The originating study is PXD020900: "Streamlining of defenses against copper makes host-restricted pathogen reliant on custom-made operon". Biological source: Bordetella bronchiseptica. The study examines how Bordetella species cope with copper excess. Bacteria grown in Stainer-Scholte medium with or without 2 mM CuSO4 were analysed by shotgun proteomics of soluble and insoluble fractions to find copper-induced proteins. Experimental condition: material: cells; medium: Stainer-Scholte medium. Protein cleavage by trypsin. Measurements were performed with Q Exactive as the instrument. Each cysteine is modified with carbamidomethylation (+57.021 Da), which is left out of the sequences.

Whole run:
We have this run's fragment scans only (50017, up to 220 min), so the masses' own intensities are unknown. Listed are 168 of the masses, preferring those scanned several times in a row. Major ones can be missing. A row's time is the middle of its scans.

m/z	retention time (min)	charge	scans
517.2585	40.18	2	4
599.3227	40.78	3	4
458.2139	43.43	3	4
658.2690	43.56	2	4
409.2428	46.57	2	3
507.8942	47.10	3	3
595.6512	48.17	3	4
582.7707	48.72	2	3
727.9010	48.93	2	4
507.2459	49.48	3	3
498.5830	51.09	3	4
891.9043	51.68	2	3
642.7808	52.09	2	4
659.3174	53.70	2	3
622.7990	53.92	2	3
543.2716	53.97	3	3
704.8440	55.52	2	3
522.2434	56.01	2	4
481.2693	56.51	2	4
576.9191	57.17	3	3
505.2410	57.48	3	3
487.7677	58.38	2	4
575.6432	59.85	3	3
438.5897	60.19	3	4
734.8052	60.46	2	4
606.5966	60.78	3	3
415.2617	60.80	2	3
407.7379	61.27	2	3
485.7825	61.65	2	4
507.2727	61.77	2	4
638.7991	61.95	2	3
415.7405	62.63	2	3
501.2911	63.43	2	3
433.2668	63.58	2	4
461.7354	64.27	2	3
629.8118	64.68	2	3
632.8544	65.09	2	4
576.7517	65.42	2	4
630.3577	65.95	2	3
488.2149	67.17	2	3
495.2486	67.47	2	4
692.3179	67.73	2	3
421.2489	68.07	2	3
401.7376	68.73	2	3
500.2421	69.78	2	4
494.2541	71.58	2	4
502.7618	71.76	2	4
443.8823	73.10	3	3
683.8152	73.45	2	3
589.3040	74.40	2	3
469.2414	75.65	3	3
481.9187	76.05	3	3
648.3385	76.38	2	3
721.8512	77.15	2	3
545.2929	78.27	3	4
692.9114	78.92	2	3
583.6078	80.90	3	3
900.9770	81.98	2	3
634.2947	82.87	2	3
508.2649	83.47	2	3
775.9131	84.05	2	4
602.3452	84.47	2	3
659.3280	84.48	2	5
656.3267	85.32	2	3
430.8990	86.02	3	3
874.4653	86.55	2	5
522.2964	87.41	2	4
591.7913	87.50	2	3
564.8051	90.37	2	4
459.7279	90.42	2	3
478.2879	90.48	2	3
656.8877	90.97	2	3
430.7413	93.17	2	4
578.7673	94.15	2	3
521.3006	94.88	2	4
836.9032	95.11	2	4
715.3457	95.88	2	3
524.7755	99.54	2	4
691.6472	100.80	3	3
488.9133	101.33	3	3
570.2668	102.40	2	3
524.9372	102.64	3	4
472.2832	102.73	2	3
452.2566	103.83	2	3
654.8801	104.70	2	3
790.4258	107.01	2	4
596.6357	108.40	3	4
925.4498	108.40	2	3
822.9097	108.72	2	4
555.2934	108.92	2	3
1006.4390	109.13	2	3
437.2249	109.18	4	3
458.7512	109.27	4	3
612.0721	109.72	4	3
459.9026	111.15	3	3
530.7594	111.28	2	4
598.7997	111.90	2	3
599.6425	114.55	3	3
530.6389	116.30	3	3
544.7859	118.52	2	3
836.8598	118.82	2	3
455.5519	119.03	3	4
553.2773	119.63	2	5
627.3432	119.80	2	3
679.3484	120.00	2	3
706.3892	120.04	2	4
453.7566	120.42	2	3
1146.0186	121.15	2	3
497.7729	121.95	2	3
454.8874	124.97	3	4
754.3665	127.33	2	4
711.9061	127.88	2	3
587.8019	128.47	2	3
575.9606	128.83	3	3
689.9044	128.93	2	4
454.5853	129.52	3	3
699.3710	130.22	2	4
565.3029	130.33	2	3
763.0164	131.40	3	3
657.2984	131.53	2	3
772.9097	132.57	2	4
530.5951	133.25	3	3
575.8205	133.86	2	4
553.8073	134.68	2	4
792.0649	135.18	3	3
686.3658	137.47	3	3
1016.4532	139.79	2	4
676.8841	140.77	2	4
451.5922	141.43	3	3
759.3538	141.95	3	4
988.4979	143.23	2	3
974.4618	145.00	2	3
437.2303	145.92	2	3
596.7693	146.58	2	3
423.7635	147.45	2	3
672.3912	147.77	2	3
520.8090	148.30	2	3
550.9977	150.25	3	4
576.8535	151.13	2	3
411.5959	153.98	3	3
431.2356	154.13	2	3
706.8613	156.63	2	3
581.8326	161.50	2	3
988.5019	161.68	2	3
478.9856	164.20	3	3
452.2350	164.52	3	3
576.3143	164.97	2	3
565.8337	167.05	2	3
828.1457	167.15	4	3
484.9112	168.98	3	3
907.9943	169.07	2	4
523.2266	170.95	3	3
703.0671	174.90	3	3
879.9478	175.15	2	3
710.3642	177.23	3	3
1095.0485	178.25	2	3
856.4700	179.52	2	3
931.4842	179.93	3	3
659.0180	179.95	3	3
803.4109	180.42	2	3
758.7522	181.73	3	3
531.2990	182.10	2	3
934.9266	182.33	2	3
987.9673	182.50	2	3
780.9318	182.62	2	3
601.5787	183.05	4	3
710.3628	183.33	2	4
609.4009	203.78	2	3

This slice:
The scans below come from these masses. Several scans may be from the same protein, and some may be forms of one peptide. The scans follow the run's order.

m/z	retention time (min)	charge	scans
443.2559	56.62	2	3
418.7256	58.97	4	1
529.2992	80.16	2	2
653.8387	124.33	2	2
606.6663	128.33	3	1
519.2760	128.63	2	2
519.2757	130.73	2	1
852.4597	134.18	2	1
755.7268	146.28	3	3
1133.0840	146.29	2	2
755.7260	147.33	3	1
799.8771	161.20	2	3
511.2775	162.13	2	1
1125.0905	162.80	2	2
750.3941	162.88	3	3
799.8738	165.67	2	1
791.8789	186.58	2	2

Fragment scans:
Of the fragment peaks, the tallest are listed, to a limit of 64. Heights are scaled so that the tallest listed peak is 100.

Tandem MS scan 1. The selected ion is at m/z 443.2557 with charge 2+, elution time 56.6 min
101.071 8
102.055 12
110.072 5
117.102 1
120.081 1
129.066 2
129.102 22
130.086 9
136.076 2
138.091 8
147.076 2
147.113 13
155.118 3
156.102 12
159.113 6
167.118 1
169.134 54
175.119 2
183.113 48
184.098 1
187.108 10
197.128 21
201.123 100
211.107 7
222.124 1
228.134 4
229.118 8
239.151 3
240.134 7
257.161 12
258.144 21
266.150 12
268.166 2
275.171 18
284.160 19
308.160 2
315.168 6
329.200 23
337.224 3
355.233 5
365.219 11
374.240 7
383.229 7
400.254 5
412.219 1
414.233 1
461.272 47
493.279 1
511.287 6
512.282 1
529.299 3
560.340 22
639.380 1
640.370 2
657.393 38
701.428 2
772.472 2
Annotated peaks: 147.11: y1, 275.17: y2, 374.24: y3, 461.27: y4, 560.34: y5, 657.39: y6, 329.20: y6^2+, 229.12: b2, 129.10: y1-H2O, 130.09: y1-NH3, 257.16: y2-H2O, 258.14: y2-NH3, 639.38: y6-H2O, 640.37: y6-NH3, 211.11: b2-H2O, 308.16: b3-H2O, 102.06: a1, 201.12: a2, 159.11: int VS-CO, 169.13: int VP-CO, 187.11: int VS, 197.13: int VP, 228.13: int VQ, 266.15: int PVS-H2O, 284.16: int PVS, 315.17: int SVQ, 383.23: int VPVS, 414.23: int VSVQ, 511.29: int PVSVQ, 101.07: immonium Q
Proposed sequence: EVPVSVQK (firm, 99%)

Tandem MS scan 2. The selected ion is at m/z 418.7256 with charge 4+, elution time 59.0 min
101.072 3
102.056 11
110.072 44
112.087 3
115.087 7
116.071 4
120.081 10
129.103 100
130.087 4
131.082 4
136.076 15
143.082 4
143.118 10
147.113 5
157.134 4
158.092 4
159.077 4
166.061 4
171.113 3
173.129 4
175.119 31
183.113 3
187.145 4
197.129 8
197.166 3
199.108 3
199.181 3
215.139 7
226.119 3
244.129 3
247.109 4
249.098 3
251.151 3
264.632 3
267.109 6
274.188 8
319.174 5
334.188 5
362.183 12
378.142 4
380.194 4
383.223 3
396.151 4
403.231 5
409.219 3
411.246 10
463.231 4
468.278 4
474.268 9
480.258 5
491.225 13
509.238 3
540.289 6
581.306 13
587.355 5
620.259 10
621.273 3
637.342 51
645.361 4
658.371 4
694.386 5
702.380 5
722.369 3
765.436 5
Annotated peaks: 175.12: y1, 274.19: y2, 411.25: y3, 540.29: y4, 637.34: y5, 319.17: y5^2+, 765.44: y6, 383.22: y6^2+, 468.28: y8^2+, 380.19: b3, 509.24: b4, 158.09: y1-NH3, 362.18: b3-H2O, 491.23: b4-H2O, 102.06: a1, 215.14: a2, 143.12: int GL-CO, 171.11: int GL, 249.10: int HE-H2O, 251.15: int LH, 267.11: int HE, 378.14: int HEE-H2O, 396.15: int HEE, 463.23: int PEHV, 110.07: immonium H, 112.09: immonium R-NH3
Proposed sequence: ELHEEVGLKPEHVR (firm, 98%)

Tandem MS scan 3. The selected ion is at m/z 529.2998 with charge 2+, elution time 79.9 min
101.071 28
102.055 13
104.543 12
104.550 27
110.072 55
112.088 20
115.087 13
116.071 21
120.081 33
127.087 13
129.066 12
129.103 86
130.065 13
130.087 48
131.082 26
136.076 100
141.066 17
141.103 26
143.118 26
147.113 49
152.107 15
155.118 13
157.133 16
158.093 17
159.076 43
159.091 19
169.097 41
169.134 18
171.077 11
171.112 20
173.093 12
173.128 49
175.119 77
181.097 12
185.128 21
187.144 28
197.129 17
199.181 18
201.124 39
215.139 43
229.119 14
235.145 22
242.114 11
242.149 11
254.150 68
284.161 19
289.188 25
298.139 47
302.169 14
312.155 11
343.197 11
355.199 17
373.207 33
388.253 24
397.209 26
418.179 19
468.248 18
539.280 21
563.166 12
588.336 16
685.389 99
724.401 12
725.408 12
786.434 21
Annotated peaks: 147.11: y1, 289.19: y3, 388.25: y4, 588.34: y6, 685.39: y7, 343.20: y7^2+, 786.43: y8, 159.08: b2, 373.21: b4, 129.10: y1-H2O, 130.09: y1-NH3, 201.12: y2-NH3, 141.07: b2-H2O, 254.15: b3-H2O, 355.20: b4-H2O, 131.08: a2, 242.15: int VAA, 284.16: int SLT-H2O, 298.14: int PAE, 302.17: int SLT, 397.21: int PAEV, 468.25: int PAEVA, 539.28: int PAEVAA, 102.06: immonium E
Proposed sequence: ASLTPAEVAAK (firm, 99%)

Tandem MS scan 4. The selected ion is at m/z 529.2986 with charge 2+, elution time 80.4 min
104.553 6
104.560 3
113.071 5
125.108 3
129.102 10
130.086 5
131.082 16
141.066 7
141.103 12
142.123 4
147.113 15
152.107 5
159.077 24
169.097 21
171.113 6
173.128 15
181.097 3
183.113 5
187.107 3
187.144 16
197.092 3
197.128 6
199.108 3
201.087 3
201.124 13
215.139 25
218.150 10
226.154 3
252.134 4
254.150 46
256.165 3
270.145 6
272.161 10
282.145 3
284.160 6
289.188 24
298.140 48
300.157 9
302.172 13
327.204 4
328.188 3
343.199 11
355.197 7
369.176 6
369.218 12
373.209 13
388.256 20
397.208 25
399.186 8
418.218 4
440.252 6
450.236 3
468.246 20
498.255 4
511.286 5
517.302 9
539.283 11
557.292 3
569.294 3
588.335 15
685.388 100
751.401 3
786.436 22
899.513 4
Same precursor as scan 3. Recurring here: scan 3's b4, y1, y3, y4, y6, y7, y7^2+ and y8.
Annotated peaks: 147.11: y1, 218.15: y2, 289.19: y3, 388.26: y4, 517.30: y5, 588.34: y6, 685.39: y7, 343.20: y7^2+, 786.44: y8, 899.51: y9, 159.08: b2, 272.16: b3, 373.21: b4, 129.10: y1-H2O, 130.09: y1-NH3, 201.12: y2-NH3, 141.07: b2-H2O, 254.15: b3-H2O, 355.20: b4-H2O, 751.40: b8-H2O, 131.08: a2, 141.10: int PA-CO, 169.10: int PA, 171.11: int VA, 181.10: int TP-H2O, 187.14: int LT-CO, 197.13: int LT-H2O, 199.11: int TP, 201.09: int AE, 215.14: int LT, 252.13: int TPA-H2O, 270.15: int TPA, 282.15: int AEV-H2O, 284.16: int SLT-H2O, 298.14: int PAE, 300.16: int AEV, 302.17: int SLT, 397.21: int PAEV, 399.19: int TPAE, 468.25: int PAEVA, 539.28: int PAEVAA
Proposed sequence: ASLTPAEVAAK (firm, 99%)

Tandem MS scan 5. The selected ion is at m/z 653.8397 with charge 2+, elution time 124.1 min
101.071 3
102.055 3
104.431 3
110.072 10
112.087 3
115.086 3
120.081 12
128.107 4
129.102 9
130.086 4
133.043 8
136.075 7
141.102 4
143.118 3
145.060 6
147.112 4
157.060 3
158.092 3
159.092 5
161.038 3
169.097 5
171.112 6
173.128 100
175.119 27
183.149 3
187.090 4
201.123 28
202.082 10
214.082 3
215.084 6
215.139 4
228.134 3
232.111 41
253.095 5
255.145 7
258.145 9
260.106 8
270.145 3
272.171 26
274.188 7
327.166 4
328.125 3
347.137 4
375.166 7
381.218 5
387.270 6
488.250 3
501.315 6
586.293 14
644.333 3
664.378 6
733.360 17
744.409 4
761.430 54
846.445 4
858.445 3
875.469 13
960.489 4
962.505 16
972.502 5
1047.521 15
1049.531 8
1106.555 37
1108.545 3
Annotated peaks: 175.12: y1, 274.19: y2, 387.27: y3, 501.32: y4, 664.38: y5, 761.43: y6, 381.22: y6^2+, 875.47: y7, 962.51: y8, 1049.53: y9, 1106.56: y10, 201.12: b2, 258.15: b3, 158.09: y1-NH3, 744.41: y6-NH3, 858.45: y7-NH3, 327.17: b4-H2O, 173.13: a2, 143.12: int LG-CO, 145.06: int GS, 171.11: int LG, 202.08: int SN, 228.13: int NL, 375.17: int NPY, 488.25: int PYNL, 112.09: immonium R-NH3, 136.08: immonium Y
Proposed sequence: SLGSSNPYNLVR (firm, 99%)

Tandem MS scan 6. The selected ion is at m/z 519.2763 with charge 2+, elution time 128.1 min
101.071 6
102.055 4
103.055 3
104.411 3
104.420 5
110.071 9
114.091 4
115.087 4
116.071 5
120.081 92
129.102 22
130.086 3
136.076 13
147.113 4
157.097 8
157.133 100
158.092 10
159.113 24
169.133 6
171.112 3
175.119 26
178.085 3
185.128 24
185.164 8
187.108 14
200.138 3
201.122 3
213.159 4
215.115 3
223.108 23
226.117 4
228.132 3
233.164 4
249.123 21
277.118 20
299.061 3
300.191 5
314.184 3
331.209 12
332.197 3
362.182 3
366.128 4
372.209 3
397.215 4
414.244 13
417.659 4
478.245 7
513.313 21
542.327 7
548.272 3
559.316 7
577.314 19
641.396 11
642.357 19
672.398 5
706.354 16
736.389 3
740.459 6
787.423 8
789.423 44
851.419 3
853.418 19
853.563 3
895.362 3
Annotated peaks: 175.12: y1, 331.21: y3, 478.25: y4, 577.31: y5, 706.35: y6, 853.42: y7, 185.13: b2, 332.20: b3, 158.09: y1-NH3, 414.24: y4-CH4SO, 513.31: y5-CH4SO, 642.36: y6-CH4SO, 789.42: y7-CH4SO, 314.18: b3-H2O, 157.13: a2, 129.10: int GV-CO, 157.10: int GV, 249.12: int FE-CO, 277.12: int FE, 102.06: immonium E, 120.08: immonium F
Proposed sequence: AIFEVM[+15.9949]GVR (firm, 99%)

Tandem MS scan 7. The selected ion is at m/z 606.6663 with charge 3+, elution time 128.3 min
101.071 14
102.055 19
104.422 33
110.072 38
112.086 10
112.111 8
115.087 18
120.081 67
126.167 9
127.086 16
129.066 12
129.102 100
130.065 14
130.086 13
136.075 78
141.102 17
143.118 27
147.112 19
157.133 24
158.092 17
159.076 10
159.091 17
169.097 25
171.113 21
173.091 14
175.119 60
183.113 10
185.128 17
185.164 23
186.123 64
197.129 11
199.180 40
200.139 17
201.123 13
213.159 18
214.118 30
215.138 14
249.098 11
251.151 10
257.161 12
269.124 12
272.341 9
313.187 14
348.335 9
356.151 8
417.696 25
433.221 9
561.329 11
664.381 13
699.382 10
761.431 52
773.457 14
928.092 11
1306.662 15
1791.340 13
Relative to scan 5, the neutral mass is about 511.31 Da heavier. Shared peaks include that scan's y1, y5 and y6.
Annotated peaks: 175.12: y1, 664.38: y5, 761.43: y6, 1306.66: y12, 214.12: b2, 313.19: b3, 158.09: y1-NH3, 257.16: y2-NH3, 186.12: a2, 112.09: immonium R-NH3, 136.08: immonium Y
Proposed sequence: NVVAKSLGSSNPYNLVR (good, 90%)

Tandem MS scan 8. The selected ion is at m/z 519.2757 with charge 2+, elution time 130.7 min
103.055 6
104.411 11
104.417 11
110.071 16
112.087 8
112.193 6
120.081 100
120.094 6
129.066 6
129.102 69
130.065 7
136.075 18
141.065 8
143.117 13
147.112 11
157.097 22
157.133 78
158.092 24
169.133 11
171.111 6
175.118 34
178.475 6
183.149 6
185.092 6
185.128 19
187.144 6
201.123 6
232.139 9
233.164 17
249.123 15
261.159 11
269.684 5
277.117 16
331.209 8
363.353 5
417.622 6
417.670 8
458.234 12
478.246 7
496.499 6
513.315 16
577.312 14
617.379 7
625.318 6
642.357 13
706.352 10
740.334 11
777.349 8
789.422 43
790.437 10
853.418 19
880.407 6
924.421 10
Same precursor as scan 6, but 3 min later. Recurring here: that scan's b2, y1, y3, y4, y5, y6 and y7.
Annotated peaks: 175.12: y1, 331.21: y3, 478.25: y4, 577.31: y5, 706.35: y6, 853.42: y7, 185.13: b2, 158.09: y1-NH3, 513.32: y5-CH4SO, 642.36: y6-CH4SO, 789.42: y7-CH4SO, 157.13: a2, 112.09: immonium R-NH3, 120.08: immonium F
Proposed sequence: AIFEVM[+15.9949]GVR (firm, 99%)

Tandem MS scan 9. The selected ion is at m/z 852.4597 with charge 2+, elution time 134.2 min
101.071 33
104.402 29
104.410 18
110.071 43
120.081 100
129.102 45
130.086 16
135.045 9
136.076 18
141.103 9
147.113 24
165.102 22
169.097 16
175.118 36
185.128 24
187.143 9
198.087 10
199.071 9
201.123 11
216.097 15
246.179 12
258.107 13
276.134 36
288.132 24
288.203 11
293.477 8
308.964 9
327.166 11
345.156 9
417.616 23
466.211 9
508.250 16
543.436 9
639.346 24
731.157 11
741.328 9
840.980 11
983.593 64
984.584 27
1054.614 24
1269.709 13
Annotated peaks: no ion series assigned
Proposed sequence: not identified

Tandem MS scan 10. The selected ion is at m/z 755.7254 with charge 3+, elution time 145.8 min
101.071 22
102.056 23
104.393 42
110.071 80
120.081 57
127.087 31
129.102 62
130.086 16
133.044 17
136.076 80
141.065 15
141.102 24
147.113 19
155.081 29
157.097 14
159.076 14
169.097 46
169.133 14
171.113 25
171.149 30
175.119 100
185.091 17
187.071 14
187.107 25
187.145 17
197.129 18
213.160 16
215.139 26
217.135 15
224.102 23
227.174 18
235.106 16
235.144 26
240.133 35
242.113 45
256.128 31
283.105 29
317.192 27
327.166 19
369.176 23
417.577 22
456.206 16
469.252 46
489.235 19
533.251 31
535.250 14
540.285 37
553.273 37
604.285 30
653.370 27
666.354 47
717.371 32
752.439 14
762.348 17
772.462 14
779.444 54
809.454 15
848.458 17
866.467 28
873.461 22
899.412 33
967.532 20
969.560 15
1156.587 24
Annotated peaks: 175.12: y1, 533.25: y5, 604.29: y6, 717.37: y7, 873.46: y9, 553.27: b6, 666.35: b7, 779.44: b8, 866.47: b9, 469.25: y5-CH4SO, 540.29: y6-CH4SO, 653.37: y7-CH4SO, 752.44: y8-CH4SO, 967.53: y11-CH4SO, 848.46: b9-H2O, 240.13: int PAA, 256.13: int SPA, 327.17: int SPAA, 369.18: int PAAE, 102.06: immonium E, 110.07: immonium H
Proposed sequence: HGASTVLISPAAEGTGVIAGGPM[+15.9949]R (good, 90%)

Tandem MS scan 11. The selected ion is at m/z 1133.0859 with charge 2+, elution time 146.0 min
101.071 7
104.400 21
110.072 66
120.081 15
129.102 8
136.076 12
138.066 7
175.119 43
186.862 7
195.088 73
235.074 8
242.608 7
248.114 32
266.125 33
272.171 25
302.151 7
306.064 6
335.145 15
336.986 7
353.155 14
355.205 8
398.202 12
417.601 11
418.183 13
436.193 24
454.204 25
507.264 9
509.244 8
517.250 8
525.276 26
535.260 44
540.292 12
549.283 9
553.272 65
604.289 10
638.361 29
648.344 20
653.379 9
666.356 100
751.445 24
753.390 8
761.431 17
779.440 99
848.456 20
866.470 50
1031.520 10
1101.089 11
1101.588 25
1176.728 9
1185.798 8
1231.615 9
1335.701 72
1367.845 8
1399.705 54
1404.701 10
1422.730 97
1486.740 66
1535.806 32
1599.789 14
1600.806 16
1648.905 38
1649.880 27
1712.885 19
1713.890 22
Same neutral mass as scan 10, at another charge and at about the same time. Recurring here: scan 10's b6, b7, b8, b9, y1 and y6.
Annotated peaks: 175.12: y1, 604.29: y6, 1031.52: y11, 1231.62: y13, 1399.71: y15, 1486.74: y16, 1599.79: y17, 1712.89: y18, 195.09: b2, 266.13: b3, 353.16: b4, 454.20: b5, 553.27: b6, 666.36: b7, 779.44: b8, 866.47: b9, 540.29: y6-CH4SO, 1335.70: y15-CH4SO, 1422.73: y16-CH4SO, 1535.81: y17-CH4SO, 1648.91: y18-CH4SO, 248.11: b3-H2O, 335.15: b4-H2O, 436.19: b5-H2O, 535.26: b6-H2O, 648.34: b7-H2O, 761.43: b8-H2O, 848.46: b9-H2O, 525.28: a6, 638.36: a7, 751.45: a8, 1101.09: precursor-CH4SO^2+, 110.07: immonium H, 1101.59: precursor-CH4SO^2+ M+1, 1713.89: y18 M+1
Proposed sequence: HGASTVLISPAAEGTGVIAGGPM[+15.9949]R (firm, 99%)

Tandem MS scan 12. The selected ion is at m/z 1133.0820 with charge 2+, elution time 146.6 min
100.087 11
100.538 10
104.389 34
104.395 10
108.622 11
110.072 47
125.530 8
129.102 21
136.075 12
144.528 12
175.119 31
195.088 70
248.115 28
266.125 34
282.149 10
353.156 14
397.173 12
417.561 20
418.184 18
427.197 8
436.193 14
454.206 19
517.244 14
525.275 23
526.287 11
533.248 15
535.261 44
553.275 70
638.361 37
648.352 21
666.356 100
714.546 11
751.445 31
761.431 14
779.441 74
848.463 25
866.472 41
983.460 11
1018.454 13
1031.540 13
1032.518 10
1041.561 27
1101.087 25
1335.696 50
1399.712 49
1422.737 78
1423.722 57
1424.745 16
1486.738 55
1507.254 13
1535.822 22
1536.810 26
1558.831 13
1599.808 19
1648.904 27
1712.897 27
Same neutral mass as scan 10, in a different charge state. Recurring here: that scan's b6, b7, b8, b9, y1 and y5.
Annotated peaks: 175.12: y1, 533.25: y5, 1031.54: y11, 1399.71: y15, 1486.74: y16, 1599.81: y17, 1712.90: y18, 195.09: b2, 266.13: b3, 353.16: b4, 454.21: b5, 553.28: b6, 666.36: b7, 779.44: b8, 866.47: b9, 1335.70: y15-CH4SO, 1422.74: y16-CH4SO, 1535.82: y17-CH4SO, 1648.90: y18-CH4SO, 248.12: b3-H2O, 436.19: b5-H2O, 535.26: b6-H2O, 648.35: b7-H2O, 761.43: b8-H2O, 848.46: b9-H2O, 525.28: a6, 638.36: a7, 751.45: a8, 1101.09: precursor-CH4SO^2+, 110.07: immonium H
Proposed sequence: HGASTVLISPAAEGTGVIAGGPM[+15.9949]R (good, 90%)

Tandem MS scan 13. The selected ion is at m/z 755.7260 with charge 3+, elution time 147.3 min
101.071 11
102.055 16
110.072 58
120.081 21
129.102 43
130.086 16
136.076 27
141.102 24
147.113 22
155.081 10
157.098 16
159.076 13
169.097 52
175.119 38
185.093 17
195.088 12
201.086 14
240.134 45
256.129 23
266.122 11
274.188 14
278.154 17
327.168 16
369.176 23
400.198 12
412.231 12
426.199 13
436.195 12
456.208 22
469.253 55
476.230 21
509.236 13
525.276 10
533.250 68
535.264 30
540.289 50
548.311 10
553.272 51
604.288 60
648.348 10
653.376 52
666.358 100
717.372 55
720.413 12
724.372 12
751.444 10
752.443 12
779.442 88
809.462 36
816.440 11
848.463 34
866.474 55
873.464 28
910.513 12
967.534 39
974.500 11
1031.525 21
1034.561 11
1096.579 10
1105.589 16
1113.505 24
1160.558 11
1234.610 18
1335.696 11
The same neutral mass as scan 11, at another charge. The peaks in common include that scan's b3, b6, b7, b8, b9, y1, y6 and y11.
Annotated peaks: 175.12: y1, 476.23: y4, 533.25: y5, 604.29: y6, 717.37: y7, 816.44: y8, 873.46: y9, 1031.53: y11, 195.09: b2, 266.12: b3, 553.27: b6, 666.36: b7, 779.44: b8, 866.47: b9, 1034.56: b11, 412.23: y4-CH4SO, 469.25: y5-CH4SO, 540.29: y6-CH4SO, 653.38: y7-CH4SO, 752.44: y8-CH4SO, 809.46: y9-CH4SO, 910.51: y10-CH4SO, 967.53: y11-CH4SO, 1096.58: y12-CH4SO, 1335.70: y15-CH4SO, 436.20: b5-H2O, 535.26: b6-H2O, 648.35: b7-H2O, 848.46: b9-H2O, 525.28: a6, 751.44: a8, 129.10: int GV-CO, 141.10: int PA-CO, 155.08: int GP, 157.10: int GV, 159.08: int AS, 169.10: int PA, 185.09: int SP, 201.09: int AE, 240.13: int PAA, 256.13: int SPA, 327.17: int SPAA, 369.18: int PAAE, 426.20: int PAAEG, 102.06: immonium E, 110.07: immonium H
Proposed sequence: HGASTVLISPAAEGTGVIAGGPM[+15.9949]R (firm, 99%)

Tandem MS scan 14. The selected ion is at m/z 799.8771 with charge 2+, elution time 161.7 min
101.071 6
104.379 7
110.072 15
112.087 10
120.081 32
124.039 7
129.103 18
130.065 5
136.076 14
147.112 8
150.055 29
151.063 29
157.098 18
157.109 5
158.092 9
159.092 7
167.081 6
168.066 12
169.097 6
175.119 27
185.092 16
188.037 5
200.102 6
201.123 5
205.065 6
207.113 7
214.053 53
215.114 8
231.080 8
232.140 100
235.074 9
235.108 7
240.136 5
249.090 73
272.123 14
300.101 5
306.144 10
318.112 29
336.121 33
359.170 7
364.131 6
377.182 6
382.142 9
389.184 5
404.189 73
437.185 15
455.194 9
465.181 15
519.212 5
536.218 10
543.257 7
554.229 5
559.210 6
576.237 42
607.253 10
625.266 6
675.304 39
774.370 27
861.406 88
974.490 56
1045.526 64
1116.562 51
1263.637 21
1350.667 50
Annotated peaks: 175.12: y1, 232.14: y2, 404.19: y4, 519.21: y5, 576.24: y6, 675.30: y7, 774.37: y8, 861.41: y9, 974.49: y10, 1045.53: y11, 1116.56: y12, 1263.64: y13, 1350.67: y14, 249.09: b2, 336.12: b3, 554.23: b5, 625.27: b6, 157.11: y1-H2O, 158.09: y1-NH3, 215.11: y2-NH3, 559.21: y6-NH3, 185.09: b2-CH4SO, 231.08: b2-H2O, 272.12: b3-CH4SO, 318.11: b3-H2O, 465.18: b4-H2O, 536.22: b5-H2O, 607.25: b6-H2O, 129.10: int VG-CO, 157.10: int VG, 201.12: int LS, 207.11: int SF-CO, 235.07: int M[+15.9949]S, 235.11: int SF, 306.14: int SFA, 364.13: int M[+15.9949]SF-H2O, 377.18: int SFAA, 382.14: int M[+15.9949]SF, 112.09: immonium R-NH3, 120.08: immonium F
Proposed sequence: TM[+15.9949]SFAALSVVGDGDGR (firm, 99%)

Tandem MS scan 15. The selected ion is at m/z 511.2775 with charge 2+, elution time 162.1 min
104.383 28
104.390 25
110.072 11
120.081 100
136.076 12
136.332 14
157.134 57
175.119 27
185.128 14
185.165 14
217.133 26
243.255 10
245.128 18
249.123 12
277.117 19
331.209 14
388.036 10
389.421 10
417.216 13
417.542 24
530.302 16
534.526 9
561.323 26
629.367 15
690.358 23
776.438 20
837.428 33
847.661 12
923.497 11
Against scan 8, the neutral mass is about 16.00 Da lighter. The peaks in common include that scan's b2, y1 and y3. Moved by the same mass: that scan's y5 to 561.32, y6 to 690.36, y7 to 837.43.
Annotated peaks: 175.12: y1, 331.21: y3, 561.32: y5, 690.36: y6, 837.43: y7, 185.13: b2, 157.13: a2, 249.12: int FE-CO, 277.12: int FE, 120.08: immonium F
Proposed sequence: AIFEVMGVR (firm, 99%)

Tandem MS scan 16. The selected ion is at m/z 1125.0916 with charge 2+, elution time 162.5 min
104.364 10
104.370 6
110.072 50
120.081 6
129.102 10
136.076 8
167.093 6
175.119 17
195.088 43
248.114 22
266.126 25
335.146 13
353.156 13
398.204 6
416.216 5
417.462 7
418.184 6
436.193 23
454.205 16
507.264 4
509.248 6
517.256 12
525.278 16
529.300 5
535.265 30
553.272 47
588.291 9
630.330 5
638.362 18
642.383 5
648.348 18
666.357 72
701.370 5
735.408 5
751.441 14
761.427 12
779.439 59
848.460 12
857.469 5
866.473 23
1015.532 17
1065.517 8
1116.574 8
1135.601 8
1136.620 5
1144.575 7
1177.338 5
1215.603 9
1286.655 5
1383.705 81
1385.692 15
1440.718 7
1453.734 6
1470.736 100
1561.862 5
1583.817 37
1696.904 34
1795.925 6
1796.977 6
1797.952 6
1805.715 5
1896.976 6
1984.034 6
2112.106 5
Relative to scan 12, the neutral mass is about 15.98 Da lighter. Shared peaks include scan 12's b3, b4, b5, b6, b7, b8, b9 and y1. Moved by the same mass: scan 12's y5 to 517.26, y15 to 1383.71, y16 to 1470.74, y17 to 1583.82, y18 to 1696.90.
Annotated peaks: 175.12: y1, 517.26: y5, 588.29: y6, 701.37: y7, 857.47: y9, 1015.53: y11, 1144.58: y12, 1215.60: y13, 1286.66: y14, 1383.71: y15, 1470.74: y16, 1583.82: y17, 1696.90: y18, 1984.03: y21, 2112.11: y23, 195.09: b2, 266.13: b3, 353.16: b4, 454.21: b5, 553.27: b6, 666.36: b7, 779.44: b8, 866.47: b9, 248.11: b3-H2O, 335.15: b4-H2O, 436.19: b5-H2O, 535.27: b6-H2O, 648.35: b7-H2O, 761.43: b8-H2O, 848.46: b9-H2O, 167.09: a2, 525.28: a6, 638.36: a7, 751.44: a8, 1116.57: precursor-NH3^2+, 110.07: immonium H
Proposed sequence: HGASTVLISPAAEGTGVIAGGPMR (firm, 99%)

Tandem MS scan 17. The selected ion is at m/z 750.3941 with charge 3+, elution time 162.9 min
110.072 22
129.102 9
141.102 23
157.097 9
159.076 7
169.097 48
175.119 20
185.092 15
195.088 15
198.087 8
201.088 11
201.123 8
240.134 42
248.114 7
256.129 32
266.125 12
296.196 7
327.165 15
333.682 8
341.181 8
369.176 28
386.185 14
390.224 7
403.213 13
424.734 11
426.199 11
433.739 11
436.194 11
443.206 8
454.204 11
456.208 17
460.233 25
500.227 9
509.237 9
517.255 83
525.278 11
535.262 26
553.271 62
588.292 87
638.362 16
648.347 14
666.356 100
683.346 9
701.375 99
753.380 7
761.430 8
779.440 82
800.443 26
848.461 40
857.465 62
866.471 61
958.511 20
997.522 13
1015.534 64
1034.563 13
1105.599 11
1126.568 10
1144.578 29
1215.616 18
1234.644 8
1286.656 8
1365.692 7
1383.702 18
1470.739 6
The same neutral mass as scan 16, in a different charge state and at about the same time. The peaks in common include that scan's y7, y9, y11, y12, y13, y14, y15 and y16.
Annotated peaks: 175.12: y1, 403.21: y3, 460.23: y4, 517.26: y5, 588.29: y6, 701.38: y7, 800.44: y8, 857.47: y9, 958.51: y10, 1015.53: y11, 1144.58: y12, 1215.62: y13, 1286.66: y14, 1383.70: y15, 1470.74: y16, 195.09: b2, 266.13: b3, 454.20: b5, 553.27: b6, 666.36: b7, 333.68: b7^2+, 779.44: b8, 390.22: b8^2+, 866.47: b9, 433.74: b9^2+, 1034.56: b11, 1105.60: b12, 1234.64: b13, 386.19: y3-NH3, 443.21: y4-NH3, 500.23: y5-NH3, 997.52: y11-H2O, 1126.57: y12-H2O, 1365.69: y15-H2O, 683.35: y15-H2O^2+, 248.11: b3-H2O, 436.19: b5-H2O, 535.26: b6-H2O, 648.35: b7-H2O, 761.43: b8-H2O, 848.46: b9-H2O, 424.73: b9-H2O^2+, 525.28: a6, 638.36: a7, 129.10: int GV-CO, 141.10: int PA-CO, 157.10: int GV, 159.08: int AS, 169.10: int PA, 185.09: int SP, 201.09: int AE, 201.12: int TV, 240.13: int PAA, 256.13: int SPA, 327.17: int SPAA, 369.18: int PAAE, 426.20: int PAAEG, 110.07: immonium H
Proposed sequence: HGASTVLISPAAEGTGVIAGGPMR (firm, 99%)

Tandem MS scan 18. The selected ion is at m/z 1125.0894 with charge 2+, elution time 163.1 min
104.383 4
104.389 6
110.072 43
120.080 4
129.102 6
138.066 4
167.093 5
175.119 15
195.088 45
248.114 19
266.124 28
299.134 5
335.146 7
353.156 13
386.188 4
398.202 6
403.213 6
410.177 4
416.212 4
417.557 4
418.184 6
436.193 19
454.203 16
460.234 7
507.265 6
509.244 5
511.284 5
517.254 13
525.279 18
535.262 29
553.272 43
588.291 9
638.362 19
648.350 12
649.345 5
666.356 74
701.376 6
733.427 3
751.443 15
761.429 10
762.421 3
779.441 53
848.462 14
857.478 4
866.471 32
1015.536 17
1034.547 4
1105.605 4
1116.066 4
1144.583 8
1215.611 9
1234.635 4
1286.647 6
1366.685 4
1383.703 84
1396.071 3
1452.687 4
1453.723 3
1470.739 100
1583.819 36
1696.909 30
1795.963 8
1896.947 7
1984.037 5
The same neutral mass as scan 17, in a different charge state and at about the same time. Recurring here: that scan's y6, y7, y11, y12, y13, y14, y15 and y16.
Annotated peaks: 175.12: y1, 403.21: y3, 460.23: y4, 517.25: y5, 588.29: y6, 701.38: y7, 1015.54: y11, 1144.58: y12, 1215.61: y13, 1286.65: y14, 1383.70: y15, 1470.74: y16, 1583.82: y17, 1696.91: y18, 1795.96: y19, 1984.04: y21, 195.09: b2, 266.12: b3, 353.16: b4, 454.20: b5, 553.27: b6, 666.36: b7, 779.44: b8, 866.47: b9, 1105.61: b12, 1234.64: b13, 386.19: y3-NH3, 1366.69: y15-NH3, 1453.72: y16-NH3, 248.11: b3-H2O, 335.15: b4-H2O, 436.19: b5-H2O, 535.26: b6-H2O, 648.35: b7-H2O, 761.43: b8-H2O, 848.46: b9-H2O, 167.09: a2, 525.28: a6, 638.36: a7, 751.44: a8, 110.07: immonium H
Proposed sequence: HGASTVLISPAAEGTGVIAGGPMR (firm, 99%)

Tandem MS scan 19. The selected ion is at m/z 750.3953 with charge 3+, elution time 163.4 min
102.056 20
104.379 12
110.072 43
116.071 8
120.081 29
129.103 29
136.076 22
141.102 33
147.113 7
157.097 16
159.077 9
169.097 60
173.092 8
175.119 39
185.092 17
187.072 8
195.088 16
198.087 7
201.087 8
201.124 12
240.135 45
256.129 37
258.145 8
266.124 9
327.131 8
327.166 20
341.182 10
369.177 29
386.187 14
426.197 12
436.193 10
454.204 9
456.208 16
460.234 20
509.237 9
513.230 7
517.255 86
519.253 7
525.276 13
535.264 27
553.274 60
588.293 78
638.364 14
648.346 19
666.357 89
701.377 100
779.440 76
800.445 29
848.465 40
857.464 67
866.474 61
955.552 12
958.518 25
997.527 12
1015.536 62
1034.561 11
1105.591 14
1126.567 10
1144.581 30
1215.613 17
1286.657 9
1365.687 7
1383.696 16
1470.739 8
Same neutral mass as scan 18, at another charge and at about the same time. The peaks in common include that scan's y6, y7, y11, y12, y13, y14, y15 and y16.
Annotated peaks: 175.12: y1, 460.23: y4, 517.26: y5, 588.29: y6, 701.38: y7, 800.45: y8, 857.46: y9, 958.52: y10, 1015.54: y11, 1144.58: y12, 1215.61: y13, 1286.66: y14, 1383.70: y15, 1470.74: y16, 195.09: b2, 266.12: b3, 454.20: b5, 553.27: b6, 666.36: b7, 779.44: b8, 866.47: b9, 1034.56: b11, 1105.59: b12, 386.19: y3-NH3, 997.53: y11-H2O, 1126.57: y12-H2O, 1365.69: y15-H2O, 436.19: b5-H2O, 535.26: b6-H2O, 648.35: b7-H2O, 848.47: b9-H2O, 525.28: a6, 638.36: a7, 129.10: int GV-CO, 141.10: int PA-CO, 157.10: int GV, 159.08: int AS, 169.10: int PA, 173.09: int AE-CO, 185.09: int SP, 187.07: int EG, 201.09: int AE, 201.12: int TV, 240.14: int PAA, 256.13: int SPA, 258.15: int TGV, 327.17: int SPAA, 369.18: int PAAE, 426.20: int PAAEG, 102.06: immonium E, 110.07: immonium H
Proposed sequence: HGASTVLISPAAEGTGVIAGGPMR (firm, 99%)

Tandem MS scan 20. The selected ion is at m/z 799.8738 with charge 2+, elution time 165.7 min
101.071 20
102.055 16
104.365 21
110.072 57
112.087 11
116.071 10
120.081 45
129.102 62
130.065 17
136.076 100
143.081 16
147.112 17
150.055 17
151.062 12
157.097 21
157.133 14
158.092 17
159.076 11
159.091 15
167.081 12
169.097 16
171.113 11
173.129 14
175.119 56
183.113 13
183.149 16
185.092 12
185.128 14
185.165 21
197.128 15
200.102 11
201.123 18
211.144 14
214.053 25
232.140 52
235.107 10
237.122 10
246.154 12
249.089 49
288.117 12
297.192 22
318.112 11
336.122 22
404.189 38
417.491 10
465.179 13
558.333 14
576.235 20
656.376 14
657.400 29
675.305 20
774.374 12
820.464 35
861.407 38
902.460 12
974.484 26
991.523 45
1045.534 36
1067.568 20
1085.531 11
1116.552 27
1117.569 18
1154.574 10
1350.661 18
Same precursor as scan 14, but 4 min later. Shared peaks include scan 14's y6, y7, y8, y9, y10, y11, y12 and y14.
Annotated peaks: 175.12: y1, 232.14: y2, 404.19: y4, 576.24: y6, 675.31: y7, 774.37: y8, 861.41: y9, 974.48: y10, 1045.53: y11, 1116.55: y12, 1350.66: y14, 249.09: b2, 336.12: b3, 158.09: y1-NH3, 185.09: b2-CH4SO, 318.11: b3-H2O, 465.18: b4-H2O, 112.09: immonium R-NH3, 120.08: immonium F
Proposed sequence: TM[+15.9949]SFAALSVVGDGDGR (firm, 99%)

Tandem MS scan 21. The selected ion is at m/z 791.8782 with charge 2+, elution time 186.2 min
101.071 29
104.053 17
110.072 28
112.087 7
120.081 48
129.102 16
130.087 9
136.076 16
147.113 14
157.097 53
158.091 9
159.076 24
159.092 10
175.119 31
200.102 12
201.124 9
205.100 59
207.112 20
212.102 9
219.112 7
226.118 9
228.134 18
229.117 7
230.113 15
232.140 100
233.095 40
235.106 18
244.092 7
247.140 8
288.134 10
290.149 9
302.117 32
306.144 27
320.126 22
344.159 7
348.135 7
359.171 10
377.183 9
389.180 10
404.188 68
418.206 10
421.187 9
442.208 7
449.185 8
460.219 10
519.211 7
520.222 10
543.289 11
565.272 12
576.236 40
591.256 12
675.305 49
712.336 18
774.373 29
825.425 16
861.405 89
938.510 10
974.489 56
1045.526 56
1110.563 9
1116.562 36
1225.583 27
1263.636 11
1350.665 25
Relative to scan 20, the neutral mass is about 15.99 Da lighter. Recurring here: scan 20's y6, y7, y8, y9, y10, y11, y12 and y14. Moved by the same mass: scan 20's b2 to 233.10, b3 to 320.13.
Annotated peaks: 175.12: y1, 232.14: y2, 404.19: y4, 519.21: y5, 576.24: y6, 675.31: y7, 774.37: y8, 861.41: y9, 974.49: y10, 1045.53: y11, 1116.56: y12, 1263.64: y13, 1350.67: y14, 233.10: b2, 320.13: b3, 158.09: y1-NH3, 302.12: b3-H2O, 449.19: b4-H2O, 520.22: b5-H2O, 591.26: b6-H2O, 205.10: a2, 129.10: int VG-CO, 157.10: int VG, 201.12: int LS, 207.11: int SF-CO, 219.11: int FA, 235.11: int SF, 288.13: int SFA-H2O, 290.15: int FAA, 306.14: int SFA, 377.18: int SFAA, 104.05: immonium M, 112.09: immonium R-NH3, 120.08: immonium F
Proposed sequence: TMSFAALSVVGDGDGR (firm, 99%)

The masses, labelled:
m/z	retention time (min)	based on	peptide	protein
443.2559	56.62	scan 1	EVPVSVQK	rpsE
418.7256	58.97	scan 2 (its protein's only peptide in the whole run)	ELHEEVGLKPEHVR	rppH (rests on one peptide)
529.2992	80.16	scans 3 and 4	ASLTPAEVAAK	rpsE
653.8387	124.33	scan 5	SLGSSNPYNLVR	rpsE
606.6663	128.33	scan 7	NVVAKSLGSSNPYNLVR	rpsE
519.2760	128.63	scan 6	AIFEVM[+15.9949]GVR	rpsE
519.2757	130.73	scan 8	AIFEVM[+15.9949]GVR	rpsE
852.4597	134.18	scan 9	unknown	-
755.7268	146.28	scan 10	HGASTVLISPAAEGTGVIAGGPM[+15.9949]R	rpsE
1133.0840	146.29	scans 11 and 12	HGASTVLISPAAEGTGVIAGGPM[+15.9949]R	rpsE
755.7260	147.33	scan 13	HGASTVLISPAAEGTGVIAGGPM[+15.9949]R	rpsE
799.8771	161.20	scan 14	TM[+15.9949]SFAALSVVGDGDGR	rpsE
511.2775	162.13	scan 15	AIFEVMGVR	rpsE
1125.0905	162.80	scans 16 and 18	HGASTVLISPAAEGTGVIAGGPMR	rpsE
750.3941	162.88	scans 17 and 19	HGASTVLISPAAEGTGVIAGGPMR	rpsE
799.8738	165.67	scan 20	TM[+15.9949]SFAALSVVGDGDGR	rpsE
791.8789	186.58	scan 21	TMSFAALSVVGDGDGR	rpsE

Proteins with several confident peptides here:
- Scans 1, 3, 4, 5, 6, 7, 8, 10, 11, 12, 13, 14, 15, 16, 17, 18, 19, 20 and 21: 7 peptides of Small ribosomal subunit protein uS5 (rpsE, Q7WRA6). These scans cover residues 38-53, 63-70, 97-146 and 154-164 of its 174 residues.